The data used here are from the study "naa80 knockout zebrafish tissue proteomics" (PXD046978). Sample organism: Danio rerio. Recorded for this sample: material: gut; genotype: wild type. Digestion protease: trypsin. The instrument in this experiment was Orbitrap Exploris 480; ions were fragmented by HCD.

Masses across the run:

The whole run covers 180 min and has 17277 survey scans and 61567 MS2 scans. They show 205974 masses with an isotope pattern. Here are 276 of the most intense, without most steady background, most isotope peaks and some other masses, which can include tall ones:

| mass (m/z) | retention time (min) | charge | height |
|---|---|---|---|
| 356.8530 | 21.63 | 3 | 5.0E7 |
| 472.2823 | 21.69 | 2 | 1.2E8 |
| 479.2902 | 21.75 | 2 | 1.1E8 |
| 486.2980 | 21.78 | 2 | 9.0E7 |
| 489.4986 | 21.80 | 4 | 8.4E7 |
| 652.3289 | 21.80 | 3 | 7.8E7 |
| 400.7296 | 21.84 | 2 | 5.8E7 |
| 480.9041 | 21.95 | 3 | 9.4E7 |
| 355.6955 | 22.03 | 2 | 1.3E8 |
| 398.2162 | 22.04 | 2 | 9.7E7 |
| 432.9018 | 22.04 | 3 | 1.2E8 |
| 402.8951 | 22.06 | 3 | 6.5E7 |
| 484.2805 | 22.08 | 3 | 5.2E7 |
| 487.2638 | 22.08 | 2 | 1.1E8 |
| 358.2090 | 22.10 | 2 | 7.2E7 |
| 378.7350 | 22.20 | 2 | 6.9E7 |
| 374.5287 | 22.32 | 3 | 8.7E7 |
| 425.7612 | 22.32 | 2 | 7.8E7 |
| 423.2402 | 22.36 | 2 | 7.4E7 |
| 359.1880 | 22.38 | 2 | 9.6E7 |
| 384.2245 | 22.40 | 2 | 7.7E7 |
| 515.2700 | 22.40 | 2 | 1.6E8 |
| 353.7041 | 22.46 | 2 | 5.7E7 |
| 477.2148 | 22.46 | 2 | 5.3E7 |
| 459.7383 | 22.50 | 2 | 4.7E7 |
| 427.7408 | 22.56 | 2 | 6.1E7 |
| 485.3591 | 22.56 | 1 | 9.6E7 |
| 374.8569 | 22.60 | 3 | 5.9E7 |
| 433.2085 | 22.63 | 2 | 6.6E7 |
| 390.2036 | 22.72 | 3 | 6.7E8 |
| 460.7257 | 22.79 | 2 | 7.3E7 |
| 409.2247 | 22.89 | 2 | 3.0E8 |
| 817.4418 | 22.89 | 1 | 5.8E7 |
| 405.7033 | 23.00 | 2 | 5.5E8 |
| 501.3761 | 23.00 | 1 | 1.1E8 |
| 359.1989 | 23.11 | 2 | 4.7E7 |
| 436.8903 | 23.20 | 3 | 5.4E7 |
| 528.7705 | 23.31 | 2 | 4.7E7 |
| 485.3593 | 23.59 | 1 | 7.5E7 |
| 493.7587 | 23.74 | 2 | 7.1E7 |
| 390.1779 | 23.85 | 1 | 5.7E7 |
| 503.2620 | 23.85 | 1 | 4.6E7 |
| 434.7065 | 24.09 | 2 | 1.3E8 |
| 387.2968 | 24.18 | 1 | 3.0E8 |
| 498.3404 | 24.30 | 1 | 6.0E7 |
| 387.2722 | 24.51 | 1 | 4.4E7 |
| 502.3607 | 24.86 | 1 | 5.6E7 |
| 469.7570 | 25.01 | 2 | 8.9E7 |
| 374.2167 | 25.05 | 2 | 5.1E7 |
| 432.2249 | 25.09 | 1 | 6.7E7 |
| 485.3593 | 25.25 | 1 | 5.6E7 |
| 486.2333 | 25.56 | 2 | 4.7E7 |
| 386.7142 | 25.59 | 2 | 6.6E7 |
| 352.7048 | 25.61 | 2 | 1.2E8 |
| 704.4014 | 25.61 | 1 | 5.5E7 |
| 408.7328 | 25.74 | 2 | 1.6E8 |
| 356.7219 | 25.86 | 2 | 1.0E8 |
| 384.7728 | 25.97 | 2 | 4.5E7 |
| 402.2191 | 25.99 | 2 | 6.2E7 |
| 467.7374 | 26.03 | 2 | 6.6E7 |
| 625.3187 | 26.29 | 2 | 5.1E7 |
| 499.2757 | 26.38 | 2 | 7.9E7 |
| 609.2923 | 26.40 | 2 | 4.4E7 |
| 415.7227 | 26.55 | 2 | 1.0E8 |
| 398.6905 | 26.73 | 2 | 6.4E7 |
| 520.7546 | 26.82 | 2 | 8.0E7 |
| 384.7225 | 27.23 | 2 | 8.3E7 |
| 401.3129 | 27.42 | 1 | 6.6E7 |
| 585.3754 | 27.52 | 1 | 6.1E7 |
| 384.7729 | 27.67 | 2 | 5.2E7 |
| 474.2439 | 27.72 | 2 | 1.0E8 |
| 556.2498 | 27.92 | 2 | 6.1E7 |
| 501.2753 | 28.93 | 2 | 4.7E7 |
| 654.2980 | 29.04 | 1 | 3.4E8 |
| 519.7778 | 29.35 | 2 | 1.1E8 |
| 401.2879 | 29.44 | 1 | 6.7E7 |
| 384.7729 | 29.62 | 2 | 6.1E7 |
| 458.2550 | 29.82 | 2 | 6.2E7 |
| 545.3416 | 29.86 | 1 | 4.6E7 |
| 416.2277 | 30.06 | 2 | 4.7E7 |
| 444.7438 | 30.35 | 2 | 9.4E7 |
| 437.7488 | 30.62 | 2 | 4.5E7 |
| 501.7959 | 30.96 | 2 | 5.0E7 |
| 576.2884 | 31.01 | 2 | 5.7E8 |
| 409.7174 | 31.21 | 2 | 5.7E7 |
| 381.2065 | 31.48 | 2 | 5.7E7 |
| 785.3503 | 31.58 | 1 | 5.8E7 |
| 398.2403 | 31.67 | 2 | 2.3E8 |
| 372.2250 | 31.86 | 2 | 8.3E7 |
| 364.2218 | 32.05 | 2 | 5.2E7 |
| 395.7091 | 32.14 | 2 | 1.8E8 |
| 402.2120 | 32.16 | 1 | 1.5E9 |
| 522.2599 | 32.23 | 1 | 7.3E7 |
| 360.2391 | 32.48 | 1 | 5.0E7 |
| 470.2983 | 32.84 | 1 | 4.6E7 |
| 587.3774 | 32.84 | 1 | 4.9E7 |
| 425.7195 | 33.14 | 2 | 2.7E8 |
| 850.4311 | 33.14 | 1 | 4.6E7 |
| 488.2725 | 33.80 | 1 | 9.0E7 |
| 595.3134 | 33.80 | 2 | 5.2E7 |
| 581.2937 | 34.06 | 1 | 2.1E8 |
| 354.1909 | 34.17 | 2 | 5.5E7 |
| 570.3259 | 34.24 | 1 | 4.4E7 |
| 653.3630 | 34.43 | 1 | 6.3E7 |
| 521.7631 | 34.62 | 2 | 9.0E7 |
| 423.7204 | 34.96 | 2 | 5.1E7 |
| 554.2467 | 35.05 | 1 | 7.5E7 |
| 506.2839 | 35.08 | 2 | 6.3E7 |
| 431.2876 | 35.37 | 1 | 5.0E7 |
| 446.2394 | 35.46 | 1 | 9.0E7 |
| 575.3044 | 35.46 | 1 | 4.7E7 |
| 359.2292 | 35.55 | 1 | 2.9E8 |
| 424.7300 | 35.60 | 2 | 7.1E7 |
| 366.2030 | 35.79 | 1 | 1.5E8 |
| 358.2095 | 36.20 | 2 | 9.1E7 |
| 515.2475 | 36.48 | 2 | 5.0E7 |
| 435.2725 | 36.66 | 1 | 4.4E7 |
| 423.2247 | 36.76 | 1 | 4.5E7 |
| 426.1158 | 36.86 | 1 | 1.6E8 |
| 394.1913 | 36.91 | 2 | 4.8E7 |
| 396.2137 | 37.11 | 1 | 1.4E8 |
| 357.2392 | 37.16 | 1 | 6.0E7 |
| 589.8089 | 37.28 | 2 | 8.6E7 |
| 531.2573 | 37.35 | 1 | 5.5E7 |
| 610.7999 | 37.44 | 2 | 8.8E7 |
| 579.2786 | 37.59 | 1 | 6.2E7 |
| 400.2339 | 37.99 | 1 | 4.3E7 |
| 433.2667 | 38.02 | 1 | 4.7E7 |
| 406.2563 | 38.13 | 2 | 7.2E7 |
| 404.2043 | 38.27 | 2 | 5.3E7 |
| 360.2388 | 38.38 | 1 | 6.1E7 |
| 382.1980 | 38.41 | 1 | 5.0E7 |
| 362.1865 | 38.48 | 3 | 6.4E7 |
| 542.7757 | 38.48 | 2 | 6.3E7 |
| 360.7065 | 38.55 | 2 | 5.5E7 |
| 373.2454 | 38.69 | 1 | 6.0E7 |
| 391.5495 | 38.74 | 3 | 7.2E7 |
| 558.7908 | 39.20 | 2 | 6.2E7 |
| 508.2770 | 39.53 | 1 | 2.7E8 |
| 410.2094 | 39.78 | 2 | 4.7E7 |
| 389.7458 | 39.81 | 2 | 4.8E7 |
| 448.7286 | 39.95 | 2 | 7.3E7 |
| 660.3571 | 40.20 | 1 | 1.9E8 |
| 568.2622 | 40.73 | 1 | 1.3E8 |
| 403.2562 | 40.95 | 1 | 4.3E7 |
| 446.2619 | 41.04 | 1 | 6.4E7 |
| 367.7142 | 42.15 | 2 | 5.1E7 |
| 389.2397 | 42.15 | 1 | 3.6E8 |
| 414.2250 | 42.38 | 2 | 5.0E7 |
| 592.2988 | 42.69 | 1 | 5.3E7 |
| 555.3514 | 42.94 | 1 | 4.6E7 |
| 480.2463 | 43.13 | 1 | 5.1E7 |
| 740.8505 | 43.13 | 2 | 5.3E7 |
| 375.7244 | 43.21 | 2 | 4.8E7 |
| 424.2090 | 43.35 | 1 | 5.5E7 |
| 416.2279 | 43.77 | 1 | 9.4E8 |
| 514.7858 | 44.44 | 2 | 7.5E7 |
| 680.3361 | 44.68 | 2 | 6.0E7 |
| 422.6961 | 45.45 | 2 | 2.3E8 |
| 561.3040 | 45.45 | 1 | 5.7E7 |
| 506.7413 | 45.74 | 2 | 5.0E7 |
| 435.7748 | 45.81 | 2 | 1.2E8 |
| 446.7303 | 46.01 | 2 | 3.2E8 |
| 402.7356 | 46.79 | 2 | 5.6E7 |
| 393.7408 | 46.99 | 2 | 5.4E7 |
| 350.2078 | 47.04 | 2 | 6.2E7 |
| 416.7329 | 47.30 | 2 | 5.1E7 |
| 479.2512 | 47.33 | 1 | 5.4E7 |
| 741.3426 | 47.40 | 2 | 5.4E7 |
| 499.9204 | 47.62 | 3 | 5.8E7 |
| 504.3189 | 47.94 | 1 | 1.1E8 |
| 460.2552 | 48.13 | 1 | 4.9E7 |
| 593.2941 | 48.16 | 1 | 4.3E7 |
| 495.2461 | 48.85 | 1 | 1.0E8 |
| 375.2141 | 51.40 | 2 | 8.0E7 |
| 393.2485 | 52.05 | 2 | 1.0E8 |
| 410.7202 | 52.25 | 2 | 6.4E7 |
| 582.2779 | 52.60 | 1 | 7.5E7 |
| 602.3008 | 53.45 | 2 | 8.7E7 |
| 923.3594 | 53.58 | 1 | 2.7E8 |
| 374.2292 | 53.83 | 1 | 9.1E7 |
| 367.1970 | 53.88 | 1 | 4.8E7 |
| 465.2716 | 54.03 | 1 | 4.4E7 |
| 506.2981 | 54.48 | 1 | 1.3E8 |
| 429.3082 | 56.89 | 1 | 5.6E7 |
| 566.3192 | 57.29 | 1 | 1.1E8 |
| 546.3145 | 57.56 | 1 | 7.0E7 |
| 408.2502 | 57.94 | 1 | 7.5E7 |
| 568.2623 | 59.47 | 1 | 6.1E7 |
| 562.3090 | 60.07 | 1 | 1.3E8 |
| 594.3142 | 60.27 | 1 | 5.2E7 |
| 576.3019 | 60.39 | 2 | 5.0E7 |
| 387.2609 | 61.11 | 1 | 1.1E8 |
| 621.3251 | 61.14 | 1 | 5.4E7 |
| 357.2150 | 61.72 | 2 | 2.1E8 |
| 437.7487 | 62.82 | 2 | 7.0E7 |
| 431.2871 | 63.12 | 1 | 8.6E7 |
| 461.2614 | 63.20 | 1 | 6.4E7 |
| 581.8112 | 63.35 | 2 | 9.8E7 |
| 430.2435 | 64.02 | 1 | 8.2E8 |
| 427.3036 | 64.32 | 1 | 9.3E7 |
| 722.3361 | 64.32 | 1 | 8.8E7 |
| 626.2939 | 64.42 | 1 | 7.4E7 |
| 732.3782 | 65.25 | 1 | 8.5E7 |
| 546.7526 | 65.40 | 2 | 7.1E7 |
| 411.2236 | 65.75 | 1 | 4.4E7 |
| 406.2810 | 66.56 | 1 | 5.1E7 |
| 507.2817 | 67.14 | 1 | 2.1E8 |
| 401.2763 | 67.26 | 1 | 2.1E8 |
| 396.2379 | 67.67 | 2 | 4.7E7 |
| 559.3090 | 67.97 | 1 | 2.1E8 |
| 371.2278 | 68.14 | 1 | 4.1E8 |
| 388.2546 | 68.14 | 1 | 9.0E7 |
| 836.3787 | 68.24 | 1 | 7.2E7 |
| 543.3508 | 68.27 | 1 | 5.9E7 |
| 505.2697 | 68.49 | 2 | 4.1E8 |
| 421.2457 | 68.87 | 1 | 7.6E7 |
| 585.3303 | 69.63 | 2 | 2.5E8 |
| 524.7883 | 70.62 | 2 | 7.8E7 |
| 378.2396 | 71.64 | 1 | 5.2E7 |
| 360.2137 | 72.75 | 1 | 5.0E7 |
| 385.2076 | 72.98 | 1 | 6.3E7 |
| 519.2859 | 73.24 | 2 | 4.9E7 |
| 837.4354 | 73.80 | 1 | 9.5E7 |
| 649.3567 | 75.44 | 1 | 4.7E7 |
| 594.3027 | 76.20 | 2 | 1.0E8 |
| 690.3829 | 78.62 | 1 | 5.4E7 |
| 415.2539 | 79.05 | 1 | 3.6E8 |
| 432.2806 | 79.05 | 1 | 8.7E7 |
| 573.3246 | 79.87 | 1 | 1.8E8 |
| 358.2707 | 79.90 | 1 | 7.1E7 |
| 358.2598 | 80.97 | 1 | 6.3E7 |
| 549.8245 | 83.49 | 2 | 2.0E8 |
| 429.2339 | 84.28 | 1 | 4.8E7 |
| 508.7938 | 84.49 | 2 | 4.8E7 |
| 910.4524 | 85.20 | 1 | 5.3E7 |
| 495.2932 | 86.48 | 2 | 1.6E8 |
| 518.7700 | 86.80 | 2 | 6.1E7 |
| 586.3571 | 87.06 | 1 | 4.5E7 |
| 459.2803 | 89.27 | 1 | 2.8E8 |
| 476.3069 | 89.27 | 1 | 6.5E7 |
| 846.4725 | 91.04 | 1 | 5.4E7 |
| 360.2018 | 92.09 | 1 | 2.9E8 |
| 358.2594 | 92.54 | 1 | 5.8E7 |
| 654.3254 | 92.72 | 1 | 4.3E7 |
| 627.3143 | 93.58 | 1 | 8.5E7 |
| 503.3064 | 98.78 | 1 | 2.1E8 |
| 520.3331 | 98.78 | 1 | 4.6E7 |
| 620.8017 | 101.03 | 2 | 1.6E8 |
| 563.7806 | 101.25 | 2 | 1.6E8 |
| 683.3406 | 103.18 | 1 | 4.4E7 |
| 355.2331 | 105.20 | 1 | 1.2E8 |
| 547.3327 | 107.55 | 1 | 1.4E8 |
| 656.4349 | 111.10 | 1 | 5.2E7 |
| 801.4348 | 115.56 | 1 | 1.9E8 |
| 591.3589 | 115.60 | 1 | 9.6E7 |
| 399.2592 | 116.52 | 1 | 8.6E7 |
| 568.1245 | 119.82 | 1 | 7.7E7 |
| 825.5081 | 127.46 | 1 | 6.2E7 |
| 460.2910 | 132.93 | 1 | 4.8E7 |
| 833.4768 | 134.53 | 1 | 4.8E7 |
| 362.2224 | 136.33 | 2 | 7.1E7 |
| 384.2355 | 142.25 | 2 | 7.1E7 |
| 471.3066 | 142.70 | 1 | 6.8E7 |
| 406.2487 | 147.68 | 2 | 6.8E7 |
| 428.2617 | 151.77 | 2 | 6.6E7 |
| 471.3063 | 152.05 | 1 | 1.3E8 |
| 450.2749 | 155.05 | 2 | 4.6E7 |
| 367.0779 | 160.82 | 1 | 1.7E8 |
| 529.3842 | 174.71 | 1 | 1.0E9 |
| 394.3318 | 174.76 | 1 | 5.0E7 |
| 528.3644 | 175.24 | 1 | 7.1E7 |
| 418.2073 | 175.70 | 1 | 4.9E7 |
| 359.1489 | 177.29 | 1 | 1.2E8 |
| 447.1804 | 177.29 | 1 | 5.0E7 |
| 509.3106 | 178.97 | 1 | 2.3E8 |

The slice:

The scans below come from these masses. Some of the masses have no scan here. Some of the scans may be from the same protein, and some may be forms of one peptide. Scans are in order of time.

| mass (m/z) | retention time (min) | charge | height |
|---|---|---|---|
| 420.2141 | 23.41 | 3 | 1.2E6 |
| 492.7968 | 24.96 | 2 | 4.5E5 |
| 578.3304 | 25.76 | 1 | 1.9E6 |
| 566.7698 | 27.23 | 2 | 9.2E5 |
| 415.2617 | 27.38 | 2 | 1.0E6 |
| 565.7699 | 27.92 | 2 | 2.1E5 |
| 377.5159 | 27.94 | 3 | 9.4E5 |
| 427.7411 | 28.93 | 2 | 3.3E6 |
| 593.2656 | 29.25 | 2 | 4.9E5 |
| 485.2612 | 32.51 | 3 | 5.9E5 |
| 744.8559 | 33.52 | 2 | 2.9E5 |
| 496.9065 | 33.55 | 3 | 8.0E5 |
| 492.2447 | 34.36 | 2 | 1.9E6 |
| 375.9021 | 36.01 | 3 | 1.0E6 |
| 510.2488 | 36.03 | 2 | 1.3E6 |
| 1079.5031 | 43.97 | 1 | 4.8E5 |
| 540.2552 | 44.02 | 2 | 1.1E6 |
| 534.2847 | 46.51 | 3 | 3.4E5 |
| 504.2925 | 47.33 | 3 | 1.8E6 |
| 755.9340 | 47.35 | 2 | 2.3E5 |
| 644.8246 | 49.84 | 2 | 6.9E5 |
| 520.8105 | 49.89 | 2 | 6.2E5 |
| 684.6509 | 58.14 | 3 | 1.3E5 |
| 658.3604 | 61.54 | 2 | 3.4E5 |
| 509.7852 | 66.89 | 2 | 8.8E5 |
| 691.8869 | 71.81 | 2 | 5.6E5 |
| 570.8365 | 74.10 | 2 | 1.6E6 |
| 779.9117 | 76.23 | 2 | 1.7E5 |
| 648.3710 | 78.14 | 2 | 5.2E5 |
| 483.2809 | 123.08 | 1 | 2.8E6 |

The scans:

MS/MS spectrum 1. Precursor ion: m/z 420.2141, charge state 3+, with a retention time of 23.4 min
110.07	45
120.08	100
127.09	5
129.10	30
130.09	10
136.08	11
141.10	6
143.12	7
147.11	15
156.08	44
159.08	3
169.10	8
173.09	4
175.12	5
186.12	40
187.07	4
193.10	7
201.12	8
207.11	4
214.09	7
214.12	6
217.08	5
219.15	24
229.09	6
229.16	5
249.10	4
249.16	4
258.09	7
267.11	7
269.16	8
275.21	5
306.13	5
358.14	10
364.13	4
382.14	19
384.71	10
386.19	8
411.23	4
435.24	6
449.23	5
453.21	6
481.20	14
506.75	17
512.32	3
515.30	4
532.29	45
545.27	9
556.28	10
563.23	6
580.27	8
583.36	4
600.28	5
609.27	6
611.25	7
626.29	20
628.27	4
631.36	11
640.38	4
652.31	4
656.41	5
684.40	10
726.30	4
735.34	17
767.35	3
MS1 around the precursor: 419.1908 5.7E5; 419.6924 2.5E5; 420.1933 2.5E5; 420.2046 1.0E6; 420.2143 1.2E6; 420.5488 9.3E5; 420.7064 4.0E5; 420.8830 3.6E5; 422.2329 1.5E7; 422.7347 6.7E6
Explained peaks: 147.11 -> y1 | 275.21 -> y2 | 435.24 -> y3 | 532.29 -> y4 | 631.36 -> y5 | 384.71 -> y6++ | 449.23 -> y7++ | 506.75 -> y8++ | 556.28 -> y9++ | 628.27 -> b5 | 129.10 -> y1-H2O | 130.09 -> y1-NH3 | 219.15 -> a2 | 600.28 -> a5 | 249.10 -> internal EH-H2O | 258.09 -> internal PC(cam) | 267.11 -> internal EH | 364.13 -> internal DEH-H2O | 382.14 -> internal DEH | 386.19 -> internal PC(cam)K | 481.20 -> internal VDEH | 110.07 -> Imm-H | 120.08 -> Imm-F
Best hit: FVDEHVPC(cam)KK (99%)

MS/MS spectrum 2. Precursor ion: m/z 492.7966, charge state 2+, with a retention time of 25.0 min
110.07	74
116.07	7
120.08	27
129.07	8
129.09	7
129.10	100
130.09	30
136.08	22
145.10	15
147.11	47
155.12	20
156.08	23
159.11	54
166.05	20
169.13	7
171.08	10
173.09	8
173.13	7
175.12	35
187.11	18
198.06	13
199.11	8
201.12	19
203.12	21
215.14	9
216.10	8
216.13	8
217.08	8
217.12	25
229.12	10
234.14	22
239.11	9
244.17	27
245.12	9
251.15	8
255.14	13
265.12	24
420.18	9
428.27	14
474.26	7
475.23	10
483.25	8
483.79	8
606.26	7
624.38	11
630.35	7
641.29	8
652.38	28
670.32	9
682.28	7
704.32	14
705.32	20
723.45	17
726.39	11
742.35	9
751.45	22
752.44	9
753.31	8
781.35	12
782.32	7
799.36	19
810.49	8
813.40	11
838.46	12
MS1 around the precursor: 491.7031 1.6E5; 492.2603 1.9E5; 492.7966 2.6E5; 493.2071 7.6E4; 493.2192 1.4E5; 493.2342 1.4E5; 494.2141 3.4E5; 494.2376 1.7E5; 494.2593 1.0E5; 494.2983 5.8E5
Explained peaks: 147.11 -> y1 | 234.14 -> y2 | 428.27 -> y8++ | 229.12 -> b2 | 652.38 -> b6 | 751.45 -> b7 | 838.46 -> b8 | 129.10 -> y1-H2O | 130.09 -> y1-NH3 | 216.13 -> y2-H2O | 217.12 -> y2-NH3 | 215.14 -> y4-NH3++ | 201.12 -> a2 | 624.38 -> a6 | 810.49 -> a8 | 483.79 -> p-H2O++
Best hit: EVRPGIVSK (98%)

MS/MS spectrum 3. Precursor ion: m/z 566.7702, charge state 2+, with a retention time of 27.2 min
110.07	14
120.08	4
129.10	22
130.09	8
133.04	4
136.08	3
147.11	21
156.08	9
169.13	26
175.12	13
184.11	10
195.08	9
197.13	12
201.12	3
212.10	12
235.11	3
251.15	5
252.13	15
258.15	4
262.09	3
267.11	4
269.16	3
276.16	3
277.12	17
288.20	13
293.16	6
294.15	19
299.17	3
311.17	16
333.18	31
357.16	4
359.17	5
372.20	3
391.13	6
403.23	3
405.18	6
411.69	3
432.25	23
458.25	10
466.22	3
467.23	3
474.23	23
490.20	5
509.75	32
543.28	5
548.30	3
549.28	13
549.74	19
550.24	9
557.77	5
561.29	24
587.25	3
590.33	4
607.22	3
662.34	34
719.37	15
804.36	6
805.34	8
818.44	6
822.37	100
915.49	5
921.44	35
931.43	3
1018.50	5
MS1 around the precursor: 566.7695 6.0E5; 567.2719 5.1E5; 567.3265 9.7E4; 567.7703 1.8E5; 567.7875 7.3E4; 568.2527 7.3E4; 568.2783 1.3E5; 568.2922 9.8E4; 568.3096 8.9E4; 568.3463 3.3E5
Explained peaks: 147.11 -> y1 | 276.16 -> y2 | 333.18 -> y3 | 432.25 -> y4 | 561.29 -> y5 | 662.34 -> y6 | 822.37 -> y7 | 921.44 -> y8 | 1018.50 -> y9 | 509.75 -> y9++ | 212.10 -> b2 | 311.17 -> b3 | 129.10 -> y1-H2O | 130.09 -> y1-NH3 | 258.15 -> y2-H2O | 543.28 -> y5-H2O | 804.36 -> y7-H2O | 805.34 -> y7-NH3 | 195.08 -> b2-NH3 | 293.16 -> b3-H2O | 294.15 -> b3-NH3 | 184.11 -> a2 | 557.77 -> p-H2O++ | 169.13 -> internal PV-CO | 197.13 -> internal PV | 262.09 -> internal C(cam)T | 357.16 -> internal PVC(cam) | 391.13 -> internal C(cam)TE | 490.20 -> internal VC(cam)TE | 587.25 -> internal PVC(cam)TE | 133.04 -> Imm-C(cam)
Best hit: NPVC(cam)TEVGEK (99%)

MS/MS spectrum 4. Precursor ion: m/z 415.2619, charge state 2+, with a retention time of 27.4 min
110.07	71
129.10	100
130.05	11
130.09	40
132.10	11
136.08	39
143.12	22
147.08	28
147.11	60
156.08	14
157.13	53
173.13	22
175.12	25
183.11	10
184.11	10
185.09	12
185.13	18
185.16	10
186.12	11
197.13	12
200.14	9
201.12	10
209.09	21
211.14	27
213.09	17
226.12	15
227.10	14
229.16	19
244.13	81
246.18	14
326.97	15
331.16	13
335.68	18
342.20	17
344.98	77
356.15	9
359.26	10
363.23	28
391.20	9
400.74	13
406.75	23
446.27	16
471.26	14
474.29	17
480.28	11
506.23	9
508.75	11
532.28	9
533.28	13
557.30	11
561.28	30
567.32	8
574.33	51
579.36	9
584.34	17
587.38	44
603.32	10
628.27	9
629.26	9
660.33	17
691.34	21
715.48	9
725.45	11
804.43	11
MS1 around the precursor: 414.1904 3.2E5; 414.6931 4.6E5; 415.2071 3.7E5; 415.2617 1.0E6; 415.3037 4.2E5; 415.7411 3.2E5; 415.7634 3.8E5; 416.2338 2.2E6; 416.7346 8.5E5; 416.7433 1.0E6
Explained peaks: 147.11 -> y1 | 246.18 -> y2 | 359.26 -> y3 | 474.29 -> y4 | 587.38 -> y5 | 715.48 -> y6 | 471.26 -> b4 | 584.34 -> b5 | 129.10 -> y1-H2O | 130.09 -> y1-NH3 | 229.16 -> y2-NH3 | 226.12 -> b2-NH3 | 567.32 -> b5-NH3 | 406.75 -> p-NH3++ | 342.20 -> internal IDL
Best hit: NKIDLVK (99%)

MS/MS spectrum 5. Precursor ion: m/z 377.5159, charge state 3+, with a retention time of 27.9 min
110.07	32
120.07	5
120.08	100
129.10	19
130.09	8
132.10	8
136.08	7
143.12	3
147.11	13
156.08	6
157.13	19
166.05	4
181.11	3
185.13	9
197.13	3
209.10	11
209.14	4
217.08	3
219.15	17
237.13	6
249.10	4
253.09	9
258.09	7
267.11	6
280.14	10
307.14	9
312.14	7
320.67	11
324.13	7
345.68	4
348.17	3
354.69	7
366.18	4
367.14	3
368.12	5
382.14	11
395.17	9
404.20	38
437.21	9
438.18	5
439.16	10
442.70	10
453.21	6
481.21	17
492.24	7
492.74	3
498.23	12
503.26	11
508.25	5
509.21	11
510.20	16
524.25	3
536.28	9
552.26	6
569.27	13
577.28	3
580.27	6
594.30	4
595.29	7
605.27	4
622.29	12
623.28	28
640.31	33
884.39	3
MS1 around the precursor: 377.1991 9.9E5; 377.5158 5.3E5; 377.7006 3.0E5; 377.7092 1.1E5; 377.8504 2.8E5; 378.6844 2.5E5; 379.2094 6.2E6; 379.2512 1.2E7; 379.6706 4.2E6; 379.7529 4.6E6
Compared with scan 1, the neutral mass is about 128.09 Da lighter. Shared peaks include that scan's y1. Moved by the same mass, divided by the ion's charge: scan 1's y3 to 307.14 (y2 here), y4 to 404.20 (y3 here), y5 to 503.26 (y4 here), y6++ to 320.67 (y5++ here), y8++ to 442.70 (y7++ here).
Explained peaks: 147.11 -> y1 | 307.14 -> y2 | 404.20 -> y3 | 503.26 -> y4 | 320.67 -> y5++ | 884.39 -> y7 | 442.70 -> y7++ | 129.10 -> y1-H2O | 130.09 -> y1-NH3 | 219.15 -> a2 | 348.17 -> internal EHV-H2O | 366.18 -> internal EHV | 382.14 -> internal DEH | 481.21 -> internal VDEH | 110.07 -> Imm-H | 120.08 -> Imm-F
Best hit: FVDEHVPC(cam)K (99%)

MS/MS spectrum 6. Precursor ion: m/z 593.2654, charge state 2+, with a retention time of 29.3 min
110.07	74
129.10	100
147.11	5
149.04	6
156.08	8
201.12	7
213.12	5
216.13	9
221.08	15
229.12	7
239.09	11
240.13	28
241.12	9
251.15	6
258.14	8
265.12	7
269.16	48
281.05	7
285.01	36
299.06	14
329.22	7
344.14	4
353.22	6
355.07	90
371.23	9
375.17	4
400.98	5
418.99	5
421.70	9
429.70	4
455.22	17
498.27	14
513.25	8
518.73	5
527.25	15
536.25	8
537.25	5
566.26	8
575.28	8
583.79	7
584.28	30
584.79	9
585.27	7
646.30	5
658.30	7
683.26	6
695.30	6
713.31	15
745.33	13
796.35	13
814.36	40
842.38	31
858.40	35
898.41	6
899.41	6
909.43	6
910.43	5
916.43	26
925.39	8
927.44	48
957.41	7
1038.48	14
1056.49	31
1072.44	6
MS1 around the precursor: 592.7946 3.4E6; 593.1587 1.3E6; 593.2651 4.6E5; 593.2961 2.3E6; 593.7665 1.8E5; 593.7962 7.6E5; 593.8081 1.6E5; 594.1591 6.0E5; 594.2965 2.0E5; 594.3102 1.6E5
Explained peaks: 498.27 -> y4 | 658.30 -> y5 | 745.33 -> y6 | 842.38 -> y7 | 421.70 -> y7++ | 957.41 -> y8 | 1072.44 -> y9 | 229.12 -> b2 | 344.14 -> b3 | 1038.48 -> b9 | 201.12 -> a2
Best hit: LDDPSC(cam)PRPE (90%)

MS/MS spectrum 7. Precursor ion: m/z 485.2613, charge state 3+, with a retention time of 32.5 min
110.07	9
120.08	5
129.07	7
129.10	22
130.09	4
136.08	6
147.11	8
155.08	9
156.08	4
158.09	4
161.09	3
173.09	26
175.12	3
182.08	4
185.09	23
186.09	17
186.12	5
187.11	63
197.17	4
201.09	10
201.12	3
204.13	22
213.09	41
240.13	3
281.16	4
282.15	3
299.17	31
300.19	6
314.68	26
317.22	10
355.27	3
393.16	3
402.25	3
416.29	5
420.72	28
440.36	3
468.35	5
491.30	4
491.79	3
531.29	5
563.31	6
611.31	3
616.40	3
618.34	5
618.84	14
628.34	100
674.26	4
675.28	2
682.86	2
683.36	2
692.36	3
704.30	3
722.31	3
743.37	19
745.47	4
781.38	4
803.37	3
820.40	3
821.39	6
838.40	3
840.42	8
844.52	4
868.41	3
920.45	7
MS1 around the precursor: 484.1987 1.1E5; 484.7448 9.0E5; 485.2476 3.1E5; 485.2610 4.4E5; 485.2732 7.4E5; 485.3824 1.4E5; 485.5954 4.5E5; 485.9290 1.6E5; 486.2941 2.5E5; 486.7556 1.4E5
Explained peaks: 147.11 -> y1 | 204.13 -> y2 | 317.22 -> y3 | 416.29 -> y4 | 616.40 -> y6 | 844.52 -> y8 | 563.31 -> y11++ | 201.09 -> b2 | 129.10 -> y1-H2O | 130.09 -> y1-NH3 | 186.12 -> y2-H2O | 187.11 -> y2-NH3 | 300.19 -> y3-NH3 | 618.34 -> y12-H2O++ | 618.84 -> y12-NH3++ | 682.86 -> y13-H2O++ | 683.36 -> y13-NH3++ | 173.09 -> a2 | 110.07 -> Imm-H
Best hit: AEQGSHVETVVIGK (99%)

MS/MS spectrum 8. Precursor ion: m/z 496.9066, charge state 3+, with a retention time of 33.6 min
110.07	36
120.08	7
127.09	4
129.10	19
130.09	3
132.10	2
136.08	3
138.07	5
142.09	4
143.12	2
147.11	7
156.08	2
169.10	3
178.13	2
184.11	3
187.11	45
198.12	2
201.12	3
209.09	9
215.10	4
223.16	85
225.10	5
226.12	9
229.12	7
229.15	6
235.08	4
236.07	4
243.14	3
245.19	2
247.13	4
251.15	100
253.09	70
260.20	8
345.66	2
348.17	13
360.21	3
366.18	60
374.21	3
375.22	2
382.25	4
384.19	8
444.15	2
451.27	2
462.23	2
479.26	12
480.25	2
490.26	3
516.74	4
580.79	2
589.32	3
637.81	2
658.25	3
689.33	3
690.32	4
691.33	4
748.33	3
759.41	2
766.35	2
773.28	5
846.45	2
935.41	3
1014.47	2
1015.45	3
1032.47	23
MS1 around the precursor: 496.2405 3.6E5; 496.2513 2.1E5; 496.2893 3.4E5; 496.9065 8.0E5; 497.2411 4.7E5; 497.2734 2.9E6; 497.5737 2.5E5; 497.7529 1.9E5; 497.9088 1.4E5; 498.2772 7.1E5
Explained peaks: 147.11 -> y1 | 260.20 -> y2 | 375.22 -> y3 | 490.26 -> y4 | 589.32 -> y5 | 1032.47 -> y9 | 516.74 -> y9++ | 580.79 -> y10++ | 637.81 -> y11++ | 215.10 -> b2 | 129.10 -> y1-H2O | 130.09 -> y1-NH3 | 1014.47 -> y9-H2O | 1015.45 -> y9-NH3 | 187.11 -> a2
Best hit: DVNKPGC(cam)EVDDLK (99%)

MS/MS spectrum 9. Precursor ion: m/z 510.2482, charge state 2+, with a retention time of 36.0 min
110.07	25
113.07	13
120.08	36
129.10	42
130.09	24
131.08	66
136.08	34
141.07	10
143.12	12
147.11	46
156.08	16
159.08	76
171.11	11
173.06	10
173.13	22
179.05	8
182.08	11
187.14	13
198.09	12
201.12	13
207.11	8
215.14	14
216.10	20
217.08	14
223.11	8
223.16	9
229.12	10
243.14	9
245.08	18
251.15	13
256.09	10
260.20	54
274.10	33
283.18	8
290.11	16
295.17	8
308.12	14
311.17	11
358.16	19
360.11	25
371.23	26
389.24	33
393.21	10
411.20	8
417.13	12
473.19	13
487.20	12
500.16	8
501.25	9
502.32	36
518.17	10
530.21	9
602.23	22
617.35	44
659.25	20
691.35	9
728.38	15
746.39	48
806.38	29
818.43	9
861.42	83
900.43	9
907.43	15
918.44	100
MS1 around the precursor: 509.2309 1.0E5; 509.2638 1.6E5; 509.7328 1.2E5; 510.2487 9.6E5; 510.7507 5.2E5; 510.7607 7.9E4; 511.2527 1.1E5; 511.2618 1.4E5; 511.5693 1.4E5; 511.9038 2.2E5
Explained peaks: 147.11 -> y1 | 260.20 -> y2 | 389.24 -> y3 | 502.32 -> y4 | 617.35 -> y5 | 746.39 -> y6 | 861.42 -> y7 | 918.44 -> y8 | 159.08 -> b2 | 274.10 -> b3 | 518.17 -> b5 | 129.10 -> y1-H2O | 130.09 -> y1-NH3 | 371.23 -> y3-H2O | 728.38 -> y6-H2O | 900.43 -> y8-H2O | 141.07 -> b2-H2O | 256.09 -> b3-H2O | 500.16 -> b5-H2O | 131.08 -> a2 | 173.06 -> internal GD | 201.12 -> internal DI-CO | 215.14 -> internal IE-CO | 217.08 -> internal DE-CO | 229.12 -> internal DI | 243.14 -> internal IE | 245.08 -> internal DE | 358.16 -> internal EDI | 360.11 -> internal DED | 417.13 -> internal GDED | 473.19 -> internal DEDI | 487.20 -> internal EDIE
Best hit: TGDEDIEIK (99%)

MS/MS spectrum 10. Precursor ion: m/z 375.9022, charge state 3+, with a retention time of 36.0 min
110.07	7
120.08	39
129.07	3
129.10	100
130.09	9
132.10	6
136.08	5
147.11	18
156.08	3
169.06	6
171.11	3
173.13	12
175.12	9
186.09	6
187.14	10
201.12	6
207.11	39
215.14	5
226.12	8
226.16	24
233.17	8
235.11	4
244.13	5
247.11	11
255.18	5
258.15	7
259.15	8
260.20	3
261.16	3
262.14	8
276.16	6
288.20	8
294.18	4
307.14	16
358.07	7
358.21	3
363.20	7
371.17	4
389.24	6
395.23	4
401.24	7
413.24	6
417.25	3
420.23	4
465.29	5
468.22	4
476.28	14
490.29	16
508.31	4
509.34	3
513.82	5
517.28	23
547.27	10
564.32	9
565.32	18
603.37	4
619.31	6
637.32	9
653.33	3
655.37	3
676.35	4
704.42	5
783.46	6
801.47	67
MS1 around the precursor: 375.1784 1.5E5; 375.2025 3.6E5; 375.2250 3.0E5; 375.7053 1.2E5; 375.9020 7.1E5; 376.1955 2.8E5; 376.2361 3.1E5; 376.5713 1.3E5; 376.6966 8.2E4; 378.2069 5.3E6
Explained peaks: 147.11 -> y1 | 276.16 -> y2 | 389.24 -> y3 | 490.29 -> y4 | 603.37 -> y5 | 704.42 -> y6 | 801.47 -> y7 | 401.24 -> y7++ | 465.29 -> y8++ | 513.82 -> y9++ | 129.10 -> y1-H2O | 130.09 -> y1-NH3 | 258.15 -> y2-H2O | 783.46 -> y7-H2O | 413.24 -> internal PTIT | 655.37 -> internal PTITIE
Best hit: VPKPTITIEK (99%)

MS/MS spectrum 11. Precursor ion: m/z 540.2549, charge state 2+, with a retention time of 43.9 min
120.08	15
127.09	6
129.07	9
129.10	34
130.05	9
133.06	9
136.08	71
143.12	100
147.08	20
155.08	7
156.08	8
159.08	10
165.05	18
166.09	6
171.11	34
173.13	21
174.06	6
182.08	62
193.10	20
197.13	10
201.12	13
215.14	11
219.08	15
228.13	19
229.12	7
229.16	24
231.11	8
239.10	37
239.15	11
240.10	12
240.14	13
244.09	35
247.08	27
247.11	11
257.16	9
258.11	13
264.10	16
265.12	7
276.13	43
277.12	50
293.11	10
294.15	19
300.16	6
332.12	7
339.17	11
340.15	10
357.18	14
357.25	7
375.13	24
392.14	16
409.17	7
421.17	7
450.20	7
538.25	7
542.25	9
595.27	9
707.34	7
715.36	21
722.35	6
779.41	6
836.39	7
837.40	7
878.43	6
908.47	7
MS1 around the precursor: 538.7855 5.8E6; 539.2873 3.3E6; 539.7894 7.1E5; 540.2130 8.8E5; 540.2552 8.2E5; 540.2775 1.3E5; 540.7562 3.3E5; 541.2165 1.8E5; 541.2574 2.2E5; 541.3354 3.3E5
Explained peaks: 182.08 -> y1 | 239.10 -> y2 | 340.15 -> y3 | 538.25 -> y5 | 595.27 -> y6 | 129.07 -> b2 | 228.13 -> b3 | 357.18 -> b4 | 542.25 -> b6 | 339.17 -> b4-H2O | 722.35 -> b8-H2O | 300.16 -> internal PTT | 136.08 -> Imm-Y
Best hit: AGVEQGPTTGY (99%)

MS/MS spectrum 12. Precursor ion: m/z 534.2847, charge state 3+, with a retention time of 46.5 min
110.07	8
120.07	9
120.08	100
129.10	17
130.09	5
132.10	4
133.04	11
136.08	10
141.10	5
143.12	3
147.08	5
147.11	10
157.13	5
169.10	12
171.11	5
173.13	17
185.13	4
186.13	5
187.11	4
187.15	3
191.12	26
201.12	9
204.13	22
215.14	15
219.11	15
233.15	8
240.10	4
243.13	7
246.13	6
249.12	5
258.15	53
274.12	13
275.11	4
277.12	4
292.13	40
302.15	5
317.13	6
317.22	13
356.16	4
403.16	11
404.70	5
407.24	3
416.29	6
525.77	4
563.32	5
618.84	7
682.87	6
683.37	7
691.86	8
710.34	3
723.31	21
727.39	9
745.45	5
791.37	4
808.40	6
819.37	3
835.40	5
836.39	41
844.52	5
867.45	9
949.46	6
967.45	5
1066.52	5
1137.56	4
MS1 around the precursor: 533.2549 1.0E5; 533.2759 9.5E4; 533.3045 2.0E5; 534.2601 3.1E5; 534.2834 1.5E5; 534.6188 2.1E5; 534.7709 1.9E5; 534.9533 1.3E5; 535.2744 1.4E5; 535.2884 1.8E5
Compared with scan 7, this peptide measures about 147.07 Da heavier. Recurring here: scan 7's y1, y2, y3, y4, y8 and y11++.
Explained peaks: 147.11 -> y1 | 204.13 -> y2 | 317.22 -> y3 | 416.29 -> y4 | 745.45 -> y7 | 844.52 -> y8 | 563.32 -> y11++ | 691.86 -> y13++ | 727.39 -> y14++ | 219.11 -> b2 | 129.10 -> y1-H2O | 130.09 -> y1-NH3 | 187.11 -> y2-NH3 | 618.84 -> y12-NH3++ | 682.87 -> y13-H2O++ | 191.12 -> a2 | 110.07 -> Imm-H | 120.08 -> Imm-F | 683.37 -> y13-H2O++ 13C
Best hit: FAEQGSHVETVVIGK (99%)

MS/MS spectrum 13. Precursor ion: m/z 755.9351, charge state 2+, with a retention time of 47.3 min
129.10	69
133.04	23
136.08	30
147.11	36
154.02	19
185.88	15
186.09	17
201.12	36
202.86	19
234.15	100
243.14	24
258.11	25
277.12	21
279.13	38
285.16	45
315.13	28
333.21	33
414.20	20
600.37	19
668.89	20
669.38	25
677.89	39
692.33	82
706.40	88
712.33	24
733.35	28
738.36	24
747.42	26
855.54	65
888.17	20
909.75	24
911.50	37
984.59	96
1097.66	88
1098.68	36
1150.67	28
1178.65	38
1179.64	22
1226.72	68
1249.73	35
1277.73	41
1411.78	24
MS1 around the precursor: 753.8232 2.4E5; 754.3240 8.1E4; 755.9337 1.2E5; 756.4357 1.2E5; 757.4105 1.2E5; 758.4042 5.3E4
Compared with scan 2, this peptide measures about 526.28 Da heavier. Recurring here: that scan's y1 and y2. Moved by the same mass: scan 2's b6 to 1178.65 (b11 here), b7 to 1277.73 (b12 here).
Explained peaks: 147.11 -> y1 | 234.15 -> y2 | 333.21 -> y3 | 600.37 -> y6 | 855.54 -> y8 | 984.59 -> y9 | 1097.66 -> y10 | 1226.72 -> y11 | 677.89 -> y12++ | 706.40 -> y13++ | 285.16 -> b3 | 414.20 -> b4 | 911.50 -> b8 | 1178.65 -> b11 | 1277.73 -> b12 | 668.89 -> y12-H2O++ | 669.38 -> y12-NH3++ | 738.36 -> b7-NH3 | 129.10 -> a2 | 1249.73 -> a12 | 747.42 -> p-NH3++ | 258.11 -> internal QE | 315.13 -> internal GQE
Best hit: VGQELEVRPGIVSK (99%)

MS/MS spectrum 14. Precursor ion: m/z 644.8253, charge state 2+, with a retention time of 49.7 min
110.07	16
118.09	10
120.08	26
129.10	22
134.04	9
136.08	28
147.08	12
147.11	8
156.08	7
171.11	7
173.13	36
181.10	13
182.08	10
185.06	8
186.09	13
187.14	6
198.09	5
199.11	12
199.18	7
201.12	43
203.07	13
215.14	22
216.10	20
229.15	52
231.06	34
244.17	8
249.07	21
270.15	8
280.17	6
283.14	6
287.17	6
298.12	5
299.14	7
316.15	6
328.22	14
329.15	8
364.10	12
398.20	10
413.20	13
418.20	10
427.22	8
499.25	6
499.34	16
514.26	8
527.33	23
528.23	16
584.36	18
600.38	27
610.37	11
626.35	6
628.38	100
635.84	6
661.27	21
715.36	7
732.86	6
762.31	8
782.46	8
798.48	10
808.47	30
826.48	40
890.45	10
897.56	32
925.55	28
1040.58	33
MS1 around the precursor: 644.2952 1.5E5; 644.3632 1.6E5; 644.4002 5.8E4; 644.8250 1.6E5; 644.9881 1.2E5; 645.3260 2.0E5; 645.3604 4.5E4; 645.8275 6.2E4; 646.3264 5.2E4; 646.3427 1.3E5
Explained peaks: 134.04 -> y1 | 249.07 -> y2 | 364.10 -> y3 | 661.27 -> y6 | 762.31 -> y7 | 527.33 -> b5 | 628.38 -> b6 | 826.48 -> b8 | 925.55 -> b9 | 1040.58 -> b10 | 231.06 -> y2-H2O | 610.37 -> b6-H2O | 808.47 -> b8-H2O | 499.34 -> a5 | 600.38 -> a6 | 798.48 -> a8 | 897.56 -> a9 | 316.15 -> internal TVD | 413.20 -> internal PTVD | 528.23 -> internal PTVDD
Best hit: RGVTITPTVDDD (99%)

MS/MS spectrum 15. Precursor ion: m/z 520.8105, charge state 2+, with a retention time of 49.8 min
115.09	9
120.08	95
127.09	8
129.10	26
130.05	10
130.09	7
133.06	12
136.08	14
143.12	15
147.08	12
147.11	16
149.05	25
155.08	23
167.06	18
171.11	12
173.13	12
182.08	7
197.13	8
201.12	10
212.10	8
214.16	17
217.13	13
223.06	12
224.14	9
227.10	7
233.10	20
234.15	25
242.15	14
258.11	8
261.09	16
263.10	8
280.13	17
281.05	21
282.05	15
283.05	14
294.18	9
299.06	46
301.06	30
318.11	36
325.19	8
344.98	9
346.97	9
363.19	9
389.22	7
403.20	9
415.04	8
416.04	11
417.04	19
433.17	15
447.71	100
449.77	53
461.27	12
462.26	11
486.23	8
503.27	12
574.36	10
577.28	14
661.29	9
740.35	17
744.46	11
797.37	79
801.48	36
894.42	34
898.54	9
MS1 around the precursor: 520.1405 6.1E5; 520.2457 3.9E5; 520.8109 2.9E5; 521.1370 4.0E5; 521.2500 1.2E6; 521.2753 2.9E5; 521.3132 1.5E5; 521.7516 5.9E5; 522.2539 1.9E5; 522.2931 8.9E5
Explained peaks: 147.11 -> y1 | 461.27 -> y5 | 574.36 -> y6 | 744.46 -> y8 | 801.48 -> y9 | 898.54 -> y10 | 449.77 -> y10++ | 129.10 -> y1-H2O | 130.09 -> y1-NH3 | 115.09 -> a2
Best hit: AAPGGLIGVGTK (90%)

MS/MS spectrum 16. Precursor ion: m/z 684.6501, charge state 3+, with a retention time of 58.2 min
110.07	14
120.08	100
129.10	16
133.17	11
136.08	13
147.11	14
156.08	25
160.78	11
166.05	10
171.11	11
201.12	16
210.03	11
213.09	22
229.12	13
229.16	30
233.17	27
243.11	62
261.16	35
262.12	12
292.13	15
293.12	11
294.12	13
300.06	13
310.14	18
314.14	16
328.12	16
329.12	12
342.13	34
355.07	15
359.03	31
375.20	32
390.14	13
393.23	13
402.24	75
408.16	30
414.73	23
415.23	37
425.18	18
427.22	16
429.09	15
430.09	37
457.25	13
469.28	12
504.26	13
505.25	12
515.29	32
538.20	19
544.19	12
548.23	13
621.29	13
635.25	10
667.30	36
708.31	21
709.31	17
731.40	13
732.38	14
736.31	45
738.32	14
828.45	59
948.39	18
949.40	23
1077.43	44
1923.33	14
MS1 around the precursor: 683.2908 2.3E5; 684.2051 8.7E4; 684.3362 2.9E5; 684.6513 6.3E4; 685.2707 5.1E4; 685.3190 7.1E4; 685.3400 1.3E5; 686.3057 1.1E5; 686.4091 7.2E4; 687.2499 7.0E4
Explained peaks: 147.11 -> y1 | 402.24 -> y4 | 731.40 -> y7 | 828.45 -> y8 | 414.73 -> y8++ | 548.23 -> b5 | 635.25 -> b6 | 736.31 -> b7 | 948.39 -> b9 | 1077.43 -> b10 | 129.10 -> y1-H2O | 708.31 -> a7 | 314.14 -> internal TPD | 342.13 -> internal PDE | 427.22 -> internal PTDI | 120.08 -> Imm-F
Best hit: RSC(cam)GSSTPDEFPTDIPGTK (99%)

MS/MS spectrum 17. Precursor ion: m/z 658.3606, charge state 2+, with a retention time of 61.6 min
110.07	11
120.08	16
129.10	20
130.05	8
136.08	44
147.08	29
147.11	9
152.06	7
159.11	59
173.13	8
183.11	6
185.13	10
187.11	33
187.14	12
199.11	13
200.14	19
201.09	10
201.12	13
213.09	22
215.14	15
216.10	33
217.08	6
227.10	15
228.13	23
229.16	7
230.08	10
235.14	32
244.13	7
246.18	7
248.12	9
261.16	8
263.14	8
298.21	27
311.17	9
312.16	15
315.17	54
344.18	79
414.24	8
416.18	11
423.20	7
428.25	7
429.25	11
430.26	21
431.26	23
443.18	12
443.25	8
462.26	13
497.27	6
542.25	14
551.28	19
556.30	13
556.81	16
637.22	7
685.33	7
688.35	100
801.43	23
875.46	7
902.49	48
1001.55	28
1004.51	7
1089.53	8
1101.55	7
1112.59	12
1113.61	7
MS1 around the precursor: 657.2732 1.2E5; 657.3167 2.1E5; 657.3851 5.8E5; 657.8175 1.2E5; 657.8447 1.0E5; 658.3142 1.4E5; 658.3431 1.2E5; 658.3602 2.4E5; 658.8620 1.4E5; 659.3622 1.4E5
Explained peaks: 147.11 -> y1 | 688.35 -> y6 | 902.49 -> y8 | 1001.55 -> y9 | 187.11 -> b2 | 315.17 -> b3 | 414.24 -> b4 | 129.10 -> y1-H2O | 1112.59 -> y10-NH3 | 556.30 -> y10-H2O++ | 497.27 -> b5-H2O | 159.11 -> a2 | 344.18 -> internal TLE | 443.25 -> internal VTLE | 556.81 -> y10-H2O++ 13C
Best hit: VSQVTLEEVPSK (90%)

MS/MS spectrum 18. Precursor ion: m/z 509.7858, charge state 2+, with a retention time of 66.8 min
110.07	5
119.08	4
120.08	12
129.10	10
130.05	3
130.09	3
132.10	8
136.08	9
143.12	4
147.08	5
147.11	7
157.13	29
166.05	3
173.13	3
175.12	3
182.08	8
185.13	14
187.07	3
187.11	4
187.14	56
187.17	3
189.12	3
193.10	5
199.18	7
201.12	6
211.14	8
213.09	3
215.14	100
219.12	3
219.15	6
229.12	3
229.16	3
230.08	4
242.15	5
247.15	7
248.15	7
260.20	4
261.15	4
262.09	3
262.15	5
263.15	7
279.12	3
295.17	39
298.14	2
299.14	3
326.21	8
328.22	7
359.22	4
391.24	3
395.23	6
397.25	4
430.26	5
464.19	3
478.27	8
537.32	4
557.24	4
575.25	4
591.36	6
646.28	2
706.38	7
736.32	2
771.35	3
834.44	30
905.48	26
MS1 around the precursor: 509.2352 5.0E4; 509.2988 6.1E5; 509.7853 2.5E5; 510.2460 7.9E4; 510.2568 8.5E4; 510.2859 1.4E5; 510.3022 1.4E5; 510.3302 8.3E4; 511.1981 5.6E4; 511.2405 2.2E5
Explained peaks: 147.11 -> y1 | 260.20 -> y2 | 391.24 -> y3 | 478.27 -> y4 | 591.36 -> y5 | 706.38 -> y6 | 834.44 -> y8 | 905.48 -> y9 | 185.13 -> b2 | 242.15 -> b3 | 129.10 -> y1-H2O | 130.09 -> y1-NH3 | 157.13 -> a2
Best hit: IAGADISMIK (99%)

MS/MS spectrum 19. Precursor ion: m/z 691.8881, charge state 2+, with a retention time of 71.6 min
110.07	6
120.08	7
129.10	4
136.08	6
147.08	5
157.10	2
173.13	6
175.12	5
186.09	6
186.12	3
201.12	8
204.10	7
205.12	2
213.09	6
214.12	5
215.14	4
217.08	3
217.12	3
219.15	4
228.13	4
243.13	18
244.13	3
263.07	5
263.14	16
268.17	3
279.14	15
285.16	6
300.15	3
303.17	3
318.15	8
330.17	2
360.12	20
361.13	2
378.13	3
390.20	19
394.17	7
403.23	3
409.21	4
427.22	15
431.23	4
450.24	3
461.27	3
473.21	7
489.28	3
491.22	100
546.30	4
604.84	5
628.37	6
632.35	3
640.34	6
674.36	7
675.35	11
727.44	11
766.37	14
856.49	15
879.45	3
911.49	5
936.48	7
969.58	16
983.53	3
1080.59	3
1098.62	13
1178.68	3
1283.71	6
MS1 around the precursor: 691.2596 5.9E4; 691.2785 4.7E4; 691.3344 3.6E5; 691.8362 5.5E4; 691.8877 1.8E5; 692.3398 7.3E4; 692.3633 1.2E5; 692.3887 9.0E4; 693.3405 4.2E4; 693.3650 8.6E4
Against scan 13, the neutral mass is about 128.09 Da lighter. Recurring here: that scan's b3, b8 and b11. Moved by the same mass: that scan's y3 to 205.12 (y2 here), y8 to 727.44 (y7 here), y9 to 856.49 (y8 here), y10 to 969.58 (y9 here), y11 to 1098.62 (y10 here).
Explained peaks: 205.12 -> y2 | 628.37 -> y6 | 727.44 -> y7 | 856.49 -> y8 | 969.58 -> y9 | 1098.62 -> y10 | 1283.71 -> y12 | 157.10 -> b2 | 285.16 -> b3 | 911.49 -> b8 | 1178.68 -> b11 | 1080.59 -> y10-H2O | 604.84 -> y11-H2O++ | 129.10 -> a2
Best hit: VGQELEVRPGIVS (99%)

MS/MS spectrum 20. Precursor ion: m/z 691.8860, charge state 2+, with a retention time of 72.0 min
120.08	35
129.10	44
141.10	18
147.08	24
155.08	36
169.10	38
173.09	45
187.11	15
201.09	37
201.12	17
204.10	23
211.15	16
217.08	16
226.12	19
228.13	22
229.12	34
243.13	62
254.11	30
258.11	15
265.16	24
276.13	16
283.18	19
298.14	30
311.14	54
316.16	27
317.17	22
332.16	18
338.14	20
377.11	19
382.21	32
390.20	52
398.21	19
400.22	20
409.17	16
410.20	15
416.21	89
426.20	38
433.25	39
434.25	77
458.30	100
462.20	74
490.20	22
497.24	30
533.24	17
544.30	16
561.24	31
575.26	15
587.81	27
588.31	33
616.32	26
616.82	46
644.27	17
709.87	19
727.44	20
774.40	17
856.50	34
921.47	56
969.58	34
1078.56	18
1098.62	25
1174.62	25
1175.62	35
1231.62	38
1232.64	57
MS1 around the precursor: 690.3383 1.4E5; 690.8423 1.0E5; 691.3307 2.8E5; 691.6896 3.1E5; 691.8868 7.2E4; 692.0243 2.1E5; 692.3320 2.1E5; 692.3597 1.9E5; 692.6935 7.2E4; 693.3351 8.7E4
Same precursor as scan 19 and at about the same time. Recurring here: that scan's y7, y8, y9 and y10.
Explained peaks: 727.44 -> y7 | 856.50 -> y8 | 969.58 -> y9 | 1098.62 -> y10 | 187.11 -> y2-H2O | 129.10 -> a2
Best hit: VGQELEVRPGIVS (70%)

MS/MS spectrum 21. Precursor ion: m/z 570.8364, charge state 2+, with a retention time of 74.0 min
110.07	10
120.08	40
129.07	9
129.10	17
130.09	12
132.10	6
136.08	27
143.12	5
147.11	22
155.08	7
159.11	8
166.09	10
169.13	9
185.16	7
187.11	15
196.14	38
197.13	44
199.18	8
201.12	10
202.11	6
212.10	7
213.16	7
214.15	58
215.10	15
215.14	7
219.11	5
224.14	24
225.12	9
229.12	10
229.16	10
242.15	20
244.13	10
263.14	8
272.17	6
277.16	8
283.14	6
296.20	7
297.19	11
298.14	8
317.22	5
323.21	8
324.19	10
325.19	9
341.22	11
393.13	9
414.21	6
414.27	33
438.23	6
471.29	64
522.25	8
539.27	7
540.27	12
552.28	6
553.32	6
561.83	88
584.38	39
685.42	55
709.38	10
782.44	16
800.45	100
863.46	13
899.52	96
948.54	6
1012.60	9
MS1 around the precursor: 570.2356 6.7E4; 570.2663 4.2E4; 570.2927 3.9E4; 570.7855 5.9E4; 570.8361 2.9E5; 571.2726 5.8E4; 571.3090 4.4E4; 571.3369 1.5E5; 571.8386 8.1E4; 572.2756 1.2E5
Explained peaks: 147.11 -> y1 | 317.22 -> y3 | 414.27 -> y4 | 471.29 -> y5 | 584.38 -> y6 | 685.42 -> y7 | 800.45 -> y8 | 899.52 -> y9 | 1012.60 -> y10 | 242.15 -> b2 | 341.22 -> b3 | 129.10 -> y1-H2O | 130.09 -> y1-NH3 | 782.44 -> y8-H2O | 224.14 -> b2-H2O | 225.12 -> b2-NH3 | 323.21 -> b3-H2O | 324.19 -> b3-NH3 | 438.23 -> b4-H2O | 539.27 -> b5-H2O | 540.27 -> b5-NH3 | 709.38 -> b7-H2O | 863.46 -> b9-H2O | 214.15 -> a2 | 561.83 -> p-H2O++ | 155.08 -> internal GP | 185.16 -> internal LV-CO | 187.11 -> internal VD-CO | 197.13 -> internal TL-H2O | 212.10 -> internal GPG | 213.16 -> internal LV | 215.10 -> internal VD | 215.14 -> internal TL | 325.19 -> internal LGPG
Best hit: QLVDTLGPGLK (99%)

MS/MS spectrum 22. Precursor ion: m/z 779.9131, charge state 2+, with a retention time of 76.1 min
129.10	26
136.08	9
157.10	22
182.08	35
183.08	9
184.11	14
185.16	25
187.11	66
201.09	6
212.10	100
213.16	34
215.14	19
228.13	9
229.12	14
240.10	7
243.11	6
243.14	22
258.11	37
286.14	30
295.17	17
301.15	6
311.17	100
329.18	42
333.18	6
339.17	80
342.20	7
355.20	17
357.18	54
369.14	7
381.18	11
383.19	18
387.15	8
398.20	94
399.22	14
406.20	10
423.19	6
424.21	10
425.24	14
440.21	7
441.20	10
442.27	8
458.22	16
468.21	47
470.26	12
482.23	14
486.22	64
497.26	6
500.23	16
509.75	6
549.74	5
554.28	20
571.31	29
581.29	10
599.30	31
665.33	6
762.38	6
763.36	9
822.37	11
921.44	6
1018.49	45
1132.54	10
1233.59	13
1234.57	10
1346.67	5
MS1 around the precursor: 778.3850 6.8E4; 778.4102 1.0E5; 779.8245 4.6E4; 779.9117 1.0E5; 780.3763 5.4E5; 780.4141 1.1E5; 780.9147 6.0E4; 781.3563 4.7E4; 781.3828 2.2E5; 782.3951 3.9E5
Relative to scan 3, the neutral mass is about 426.29 Da heavier. The peaks in common include that scan's y3, y7, y8, y9 and y9++.
Explained peaks: 333.18 -> y3 | 822.37 -> y7 | 921.44 -> y8 | 1018.49 -> y9 | 509.75 -> y9++ | 1132.54 -> y10 | 1233.59 -> y11 | 1346.67 -> y12 | 213.16 -> b2 | 129.10 -> y1-H2O | 665.33 -> y12-NH3++ | 185.16 -> a2
Best hit: IVLTNPVC(cam)TEVGEK (90%)

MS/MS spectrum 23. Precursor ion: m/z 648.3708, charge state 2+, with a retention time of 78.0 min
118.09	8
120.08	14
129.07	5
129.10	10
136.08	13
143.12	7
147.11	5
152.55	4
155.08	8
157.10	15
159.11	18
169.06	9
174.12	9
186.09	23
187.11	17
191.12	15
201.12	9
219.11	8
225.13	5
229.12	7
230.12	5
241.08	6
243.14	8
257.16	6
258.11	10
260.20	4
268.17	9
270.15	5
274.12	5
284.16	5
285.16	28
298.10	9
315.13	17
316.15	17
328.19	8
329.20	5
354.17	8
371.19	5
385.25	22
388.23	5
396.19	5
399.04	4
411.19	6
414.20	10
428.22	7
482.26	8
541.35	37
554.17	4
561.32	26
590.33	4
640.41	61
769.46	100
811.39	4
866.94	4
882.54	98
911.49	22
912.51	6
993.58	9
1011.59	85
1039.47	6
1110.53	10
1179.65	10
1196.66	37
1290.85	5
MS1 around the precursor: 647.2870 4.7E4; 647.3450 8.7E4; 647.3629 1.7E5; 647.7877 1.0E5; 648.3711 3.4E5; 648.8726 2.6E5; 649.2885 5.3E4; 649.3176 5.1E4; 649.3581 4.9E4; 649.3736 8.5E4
Against scan 19, this peptide measures about 87.03 Da lighter. Shared peaks include scan 19's b2, b3 and b8. Shifted by that mass: that scan's y2 to 118.09 (y1 here), y6 to 541.35 (y5 here), y7 to 640.41 (y6 here), y8 to 769.46 (y7 here), y9 to 882.54 (y8 here).
Explained peaks: 118.09 -> y1 | 385.25 -> y4 | 541.35 -> y5 | 640.41 -> y6 | 769.46 -> y7 | 882.54 -> y8 | 1011.59 -> y9 | 1196.66 -> y11 | 157.10 -> b2 | 285.16 -> b3 | 414.20 -> b4 | 911.49 -> b8 | 993.58 -> y9-H2O | 561.32 -> y10-H2O++ | 1179.65 -> y11-NH3 | 396.19 -> b4-H2O | 129.10 -> a2 | 257.16 -> a3 | 155.08 -> internal PG | 186.09 -> internal GQ | 201.12 -> internal EV-CO | 229.12 -> internal EV | 243.14 -> internal EL | 258.11 -> internal QE | 268.17 -> internal PGI | 315.13 -> internal GQE | 428.22 -> internal GQEL
Best hit: VGQELEVRPGIV (99%)

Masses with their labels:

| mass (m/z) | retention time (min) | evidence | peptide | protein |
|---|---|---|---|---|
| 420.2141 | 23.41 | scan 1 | FVDEHVPC(cam)KK | si:ch211-132g1.3 |
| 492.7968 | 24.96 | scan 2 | EVRPGIVSK | eif2s3 |
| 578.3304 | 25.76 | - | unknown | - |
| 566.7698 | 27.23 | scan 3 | NPVC(cam)TEVGEK | eif2s3 |
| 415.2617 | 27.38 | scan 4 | NKIDLVK | eif2s3 |
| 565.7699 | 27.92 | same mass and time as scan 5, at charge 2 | FVDEHVPC(cam)K | si:ch211-132g1.3 |
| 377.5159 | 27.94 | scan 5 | FVDEHVPC(cam)K | si:ch211-132g1.3 |
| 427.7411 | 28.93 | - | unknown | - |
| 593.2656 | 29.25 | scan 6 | LDDPSC(cam)PRPE | eif2s3 |
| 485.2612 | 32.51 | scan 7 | AEQGSHVETVVIGK | retsatl |
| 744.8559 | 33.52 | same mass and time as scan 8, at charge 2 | DVNKPGC(cam)EVDDLK | eif2s3 |
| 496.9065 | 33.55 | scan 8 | DVNKPGC(cam)EVDDLK | eif2s3 |
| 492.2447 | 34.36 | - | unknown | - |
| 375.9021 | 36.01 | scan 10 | VPKPTITIEK | si:ch211-132g1.3 |
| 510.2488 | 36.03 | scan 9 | TGDEDIEIK | retsatl |
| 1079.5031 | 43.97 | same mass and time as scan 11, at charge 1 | AGVEQGPTTGY | hadhab |
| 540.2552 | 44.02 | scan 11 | AGVEQGPTTGY | hadhab |
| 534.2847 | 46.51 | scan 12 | FAEQGSHVETVVIGK | retsatl |
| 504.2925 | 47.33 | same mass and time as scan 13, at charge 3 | VGQELEVRPGIVSK | eif2s3 |
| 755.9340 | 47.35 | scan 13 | VGQELEVRPGIVSK | eif2s3 |
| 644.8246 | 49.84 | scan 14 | RGVTITPTVDDD | eif2s3 |
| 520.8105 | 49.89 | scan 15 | AAPGGLIGVGTK | eif2s3 |
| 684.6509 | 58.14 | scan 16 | RSC(cam)GSSTPDEFPTDIPGTK | eif2s3 |
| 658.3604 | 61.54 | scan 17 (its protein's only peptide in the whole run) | VSQVTLEEVPSK | ints4 (rests on one peptide) |
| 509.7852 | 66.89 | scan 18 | IAGADISMIK | hadhab |
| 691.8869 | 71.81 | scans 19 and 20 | VGQELEVRPGIVS | eif2s3 |
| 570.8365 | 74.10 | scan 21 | QLVDTLGPGLK | hadhab |
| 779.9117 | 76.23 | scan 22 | IVLTNPVC(cam)TEVGEK | eif2s3 |
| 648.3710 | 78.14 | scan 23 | VGQELEVRPGIV | eif2s3 |
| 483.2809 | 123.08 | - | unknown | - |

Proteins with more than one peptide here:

- Scans 1, 5 and 10: 3 peptides of Uncharacterized protein si:ch211-132g1.3 isoform X1 (si:ch211-132g1.3, A0AC58JFY6). These scans cover residues 180-189 and 304-313 of its 442 residues.
- Scans 2, 3, 4, 6, 8, 13, 14, 15, 16, 19, 22 and 23: 12 peptides of Eukaryotic translation initiation factor 2 subunit 3 (eif2s3, F1QGW6). These scans cover residues 91-100, 103-121, 190-196, 263-275, 290-303, 331-342, 427-440 and 461-472 of its 472 residues. Scan 20 may belong here too.
- Scans 7, 9 and 12: 3 peptides of Inactive all-trans-retinol 13,14-reductase (retsatl, B0S6C5). These scans cover residues 142-156 and 332-340 of its 604 residues.
- Scans 11, 18 and 21: 3 peptides of Trifunctional enzyme subunit alpha, mitochondrial (hadhab, A3KMH5). These scans cover residues 99-108, 220-230 and 310-320 of its 763 residues.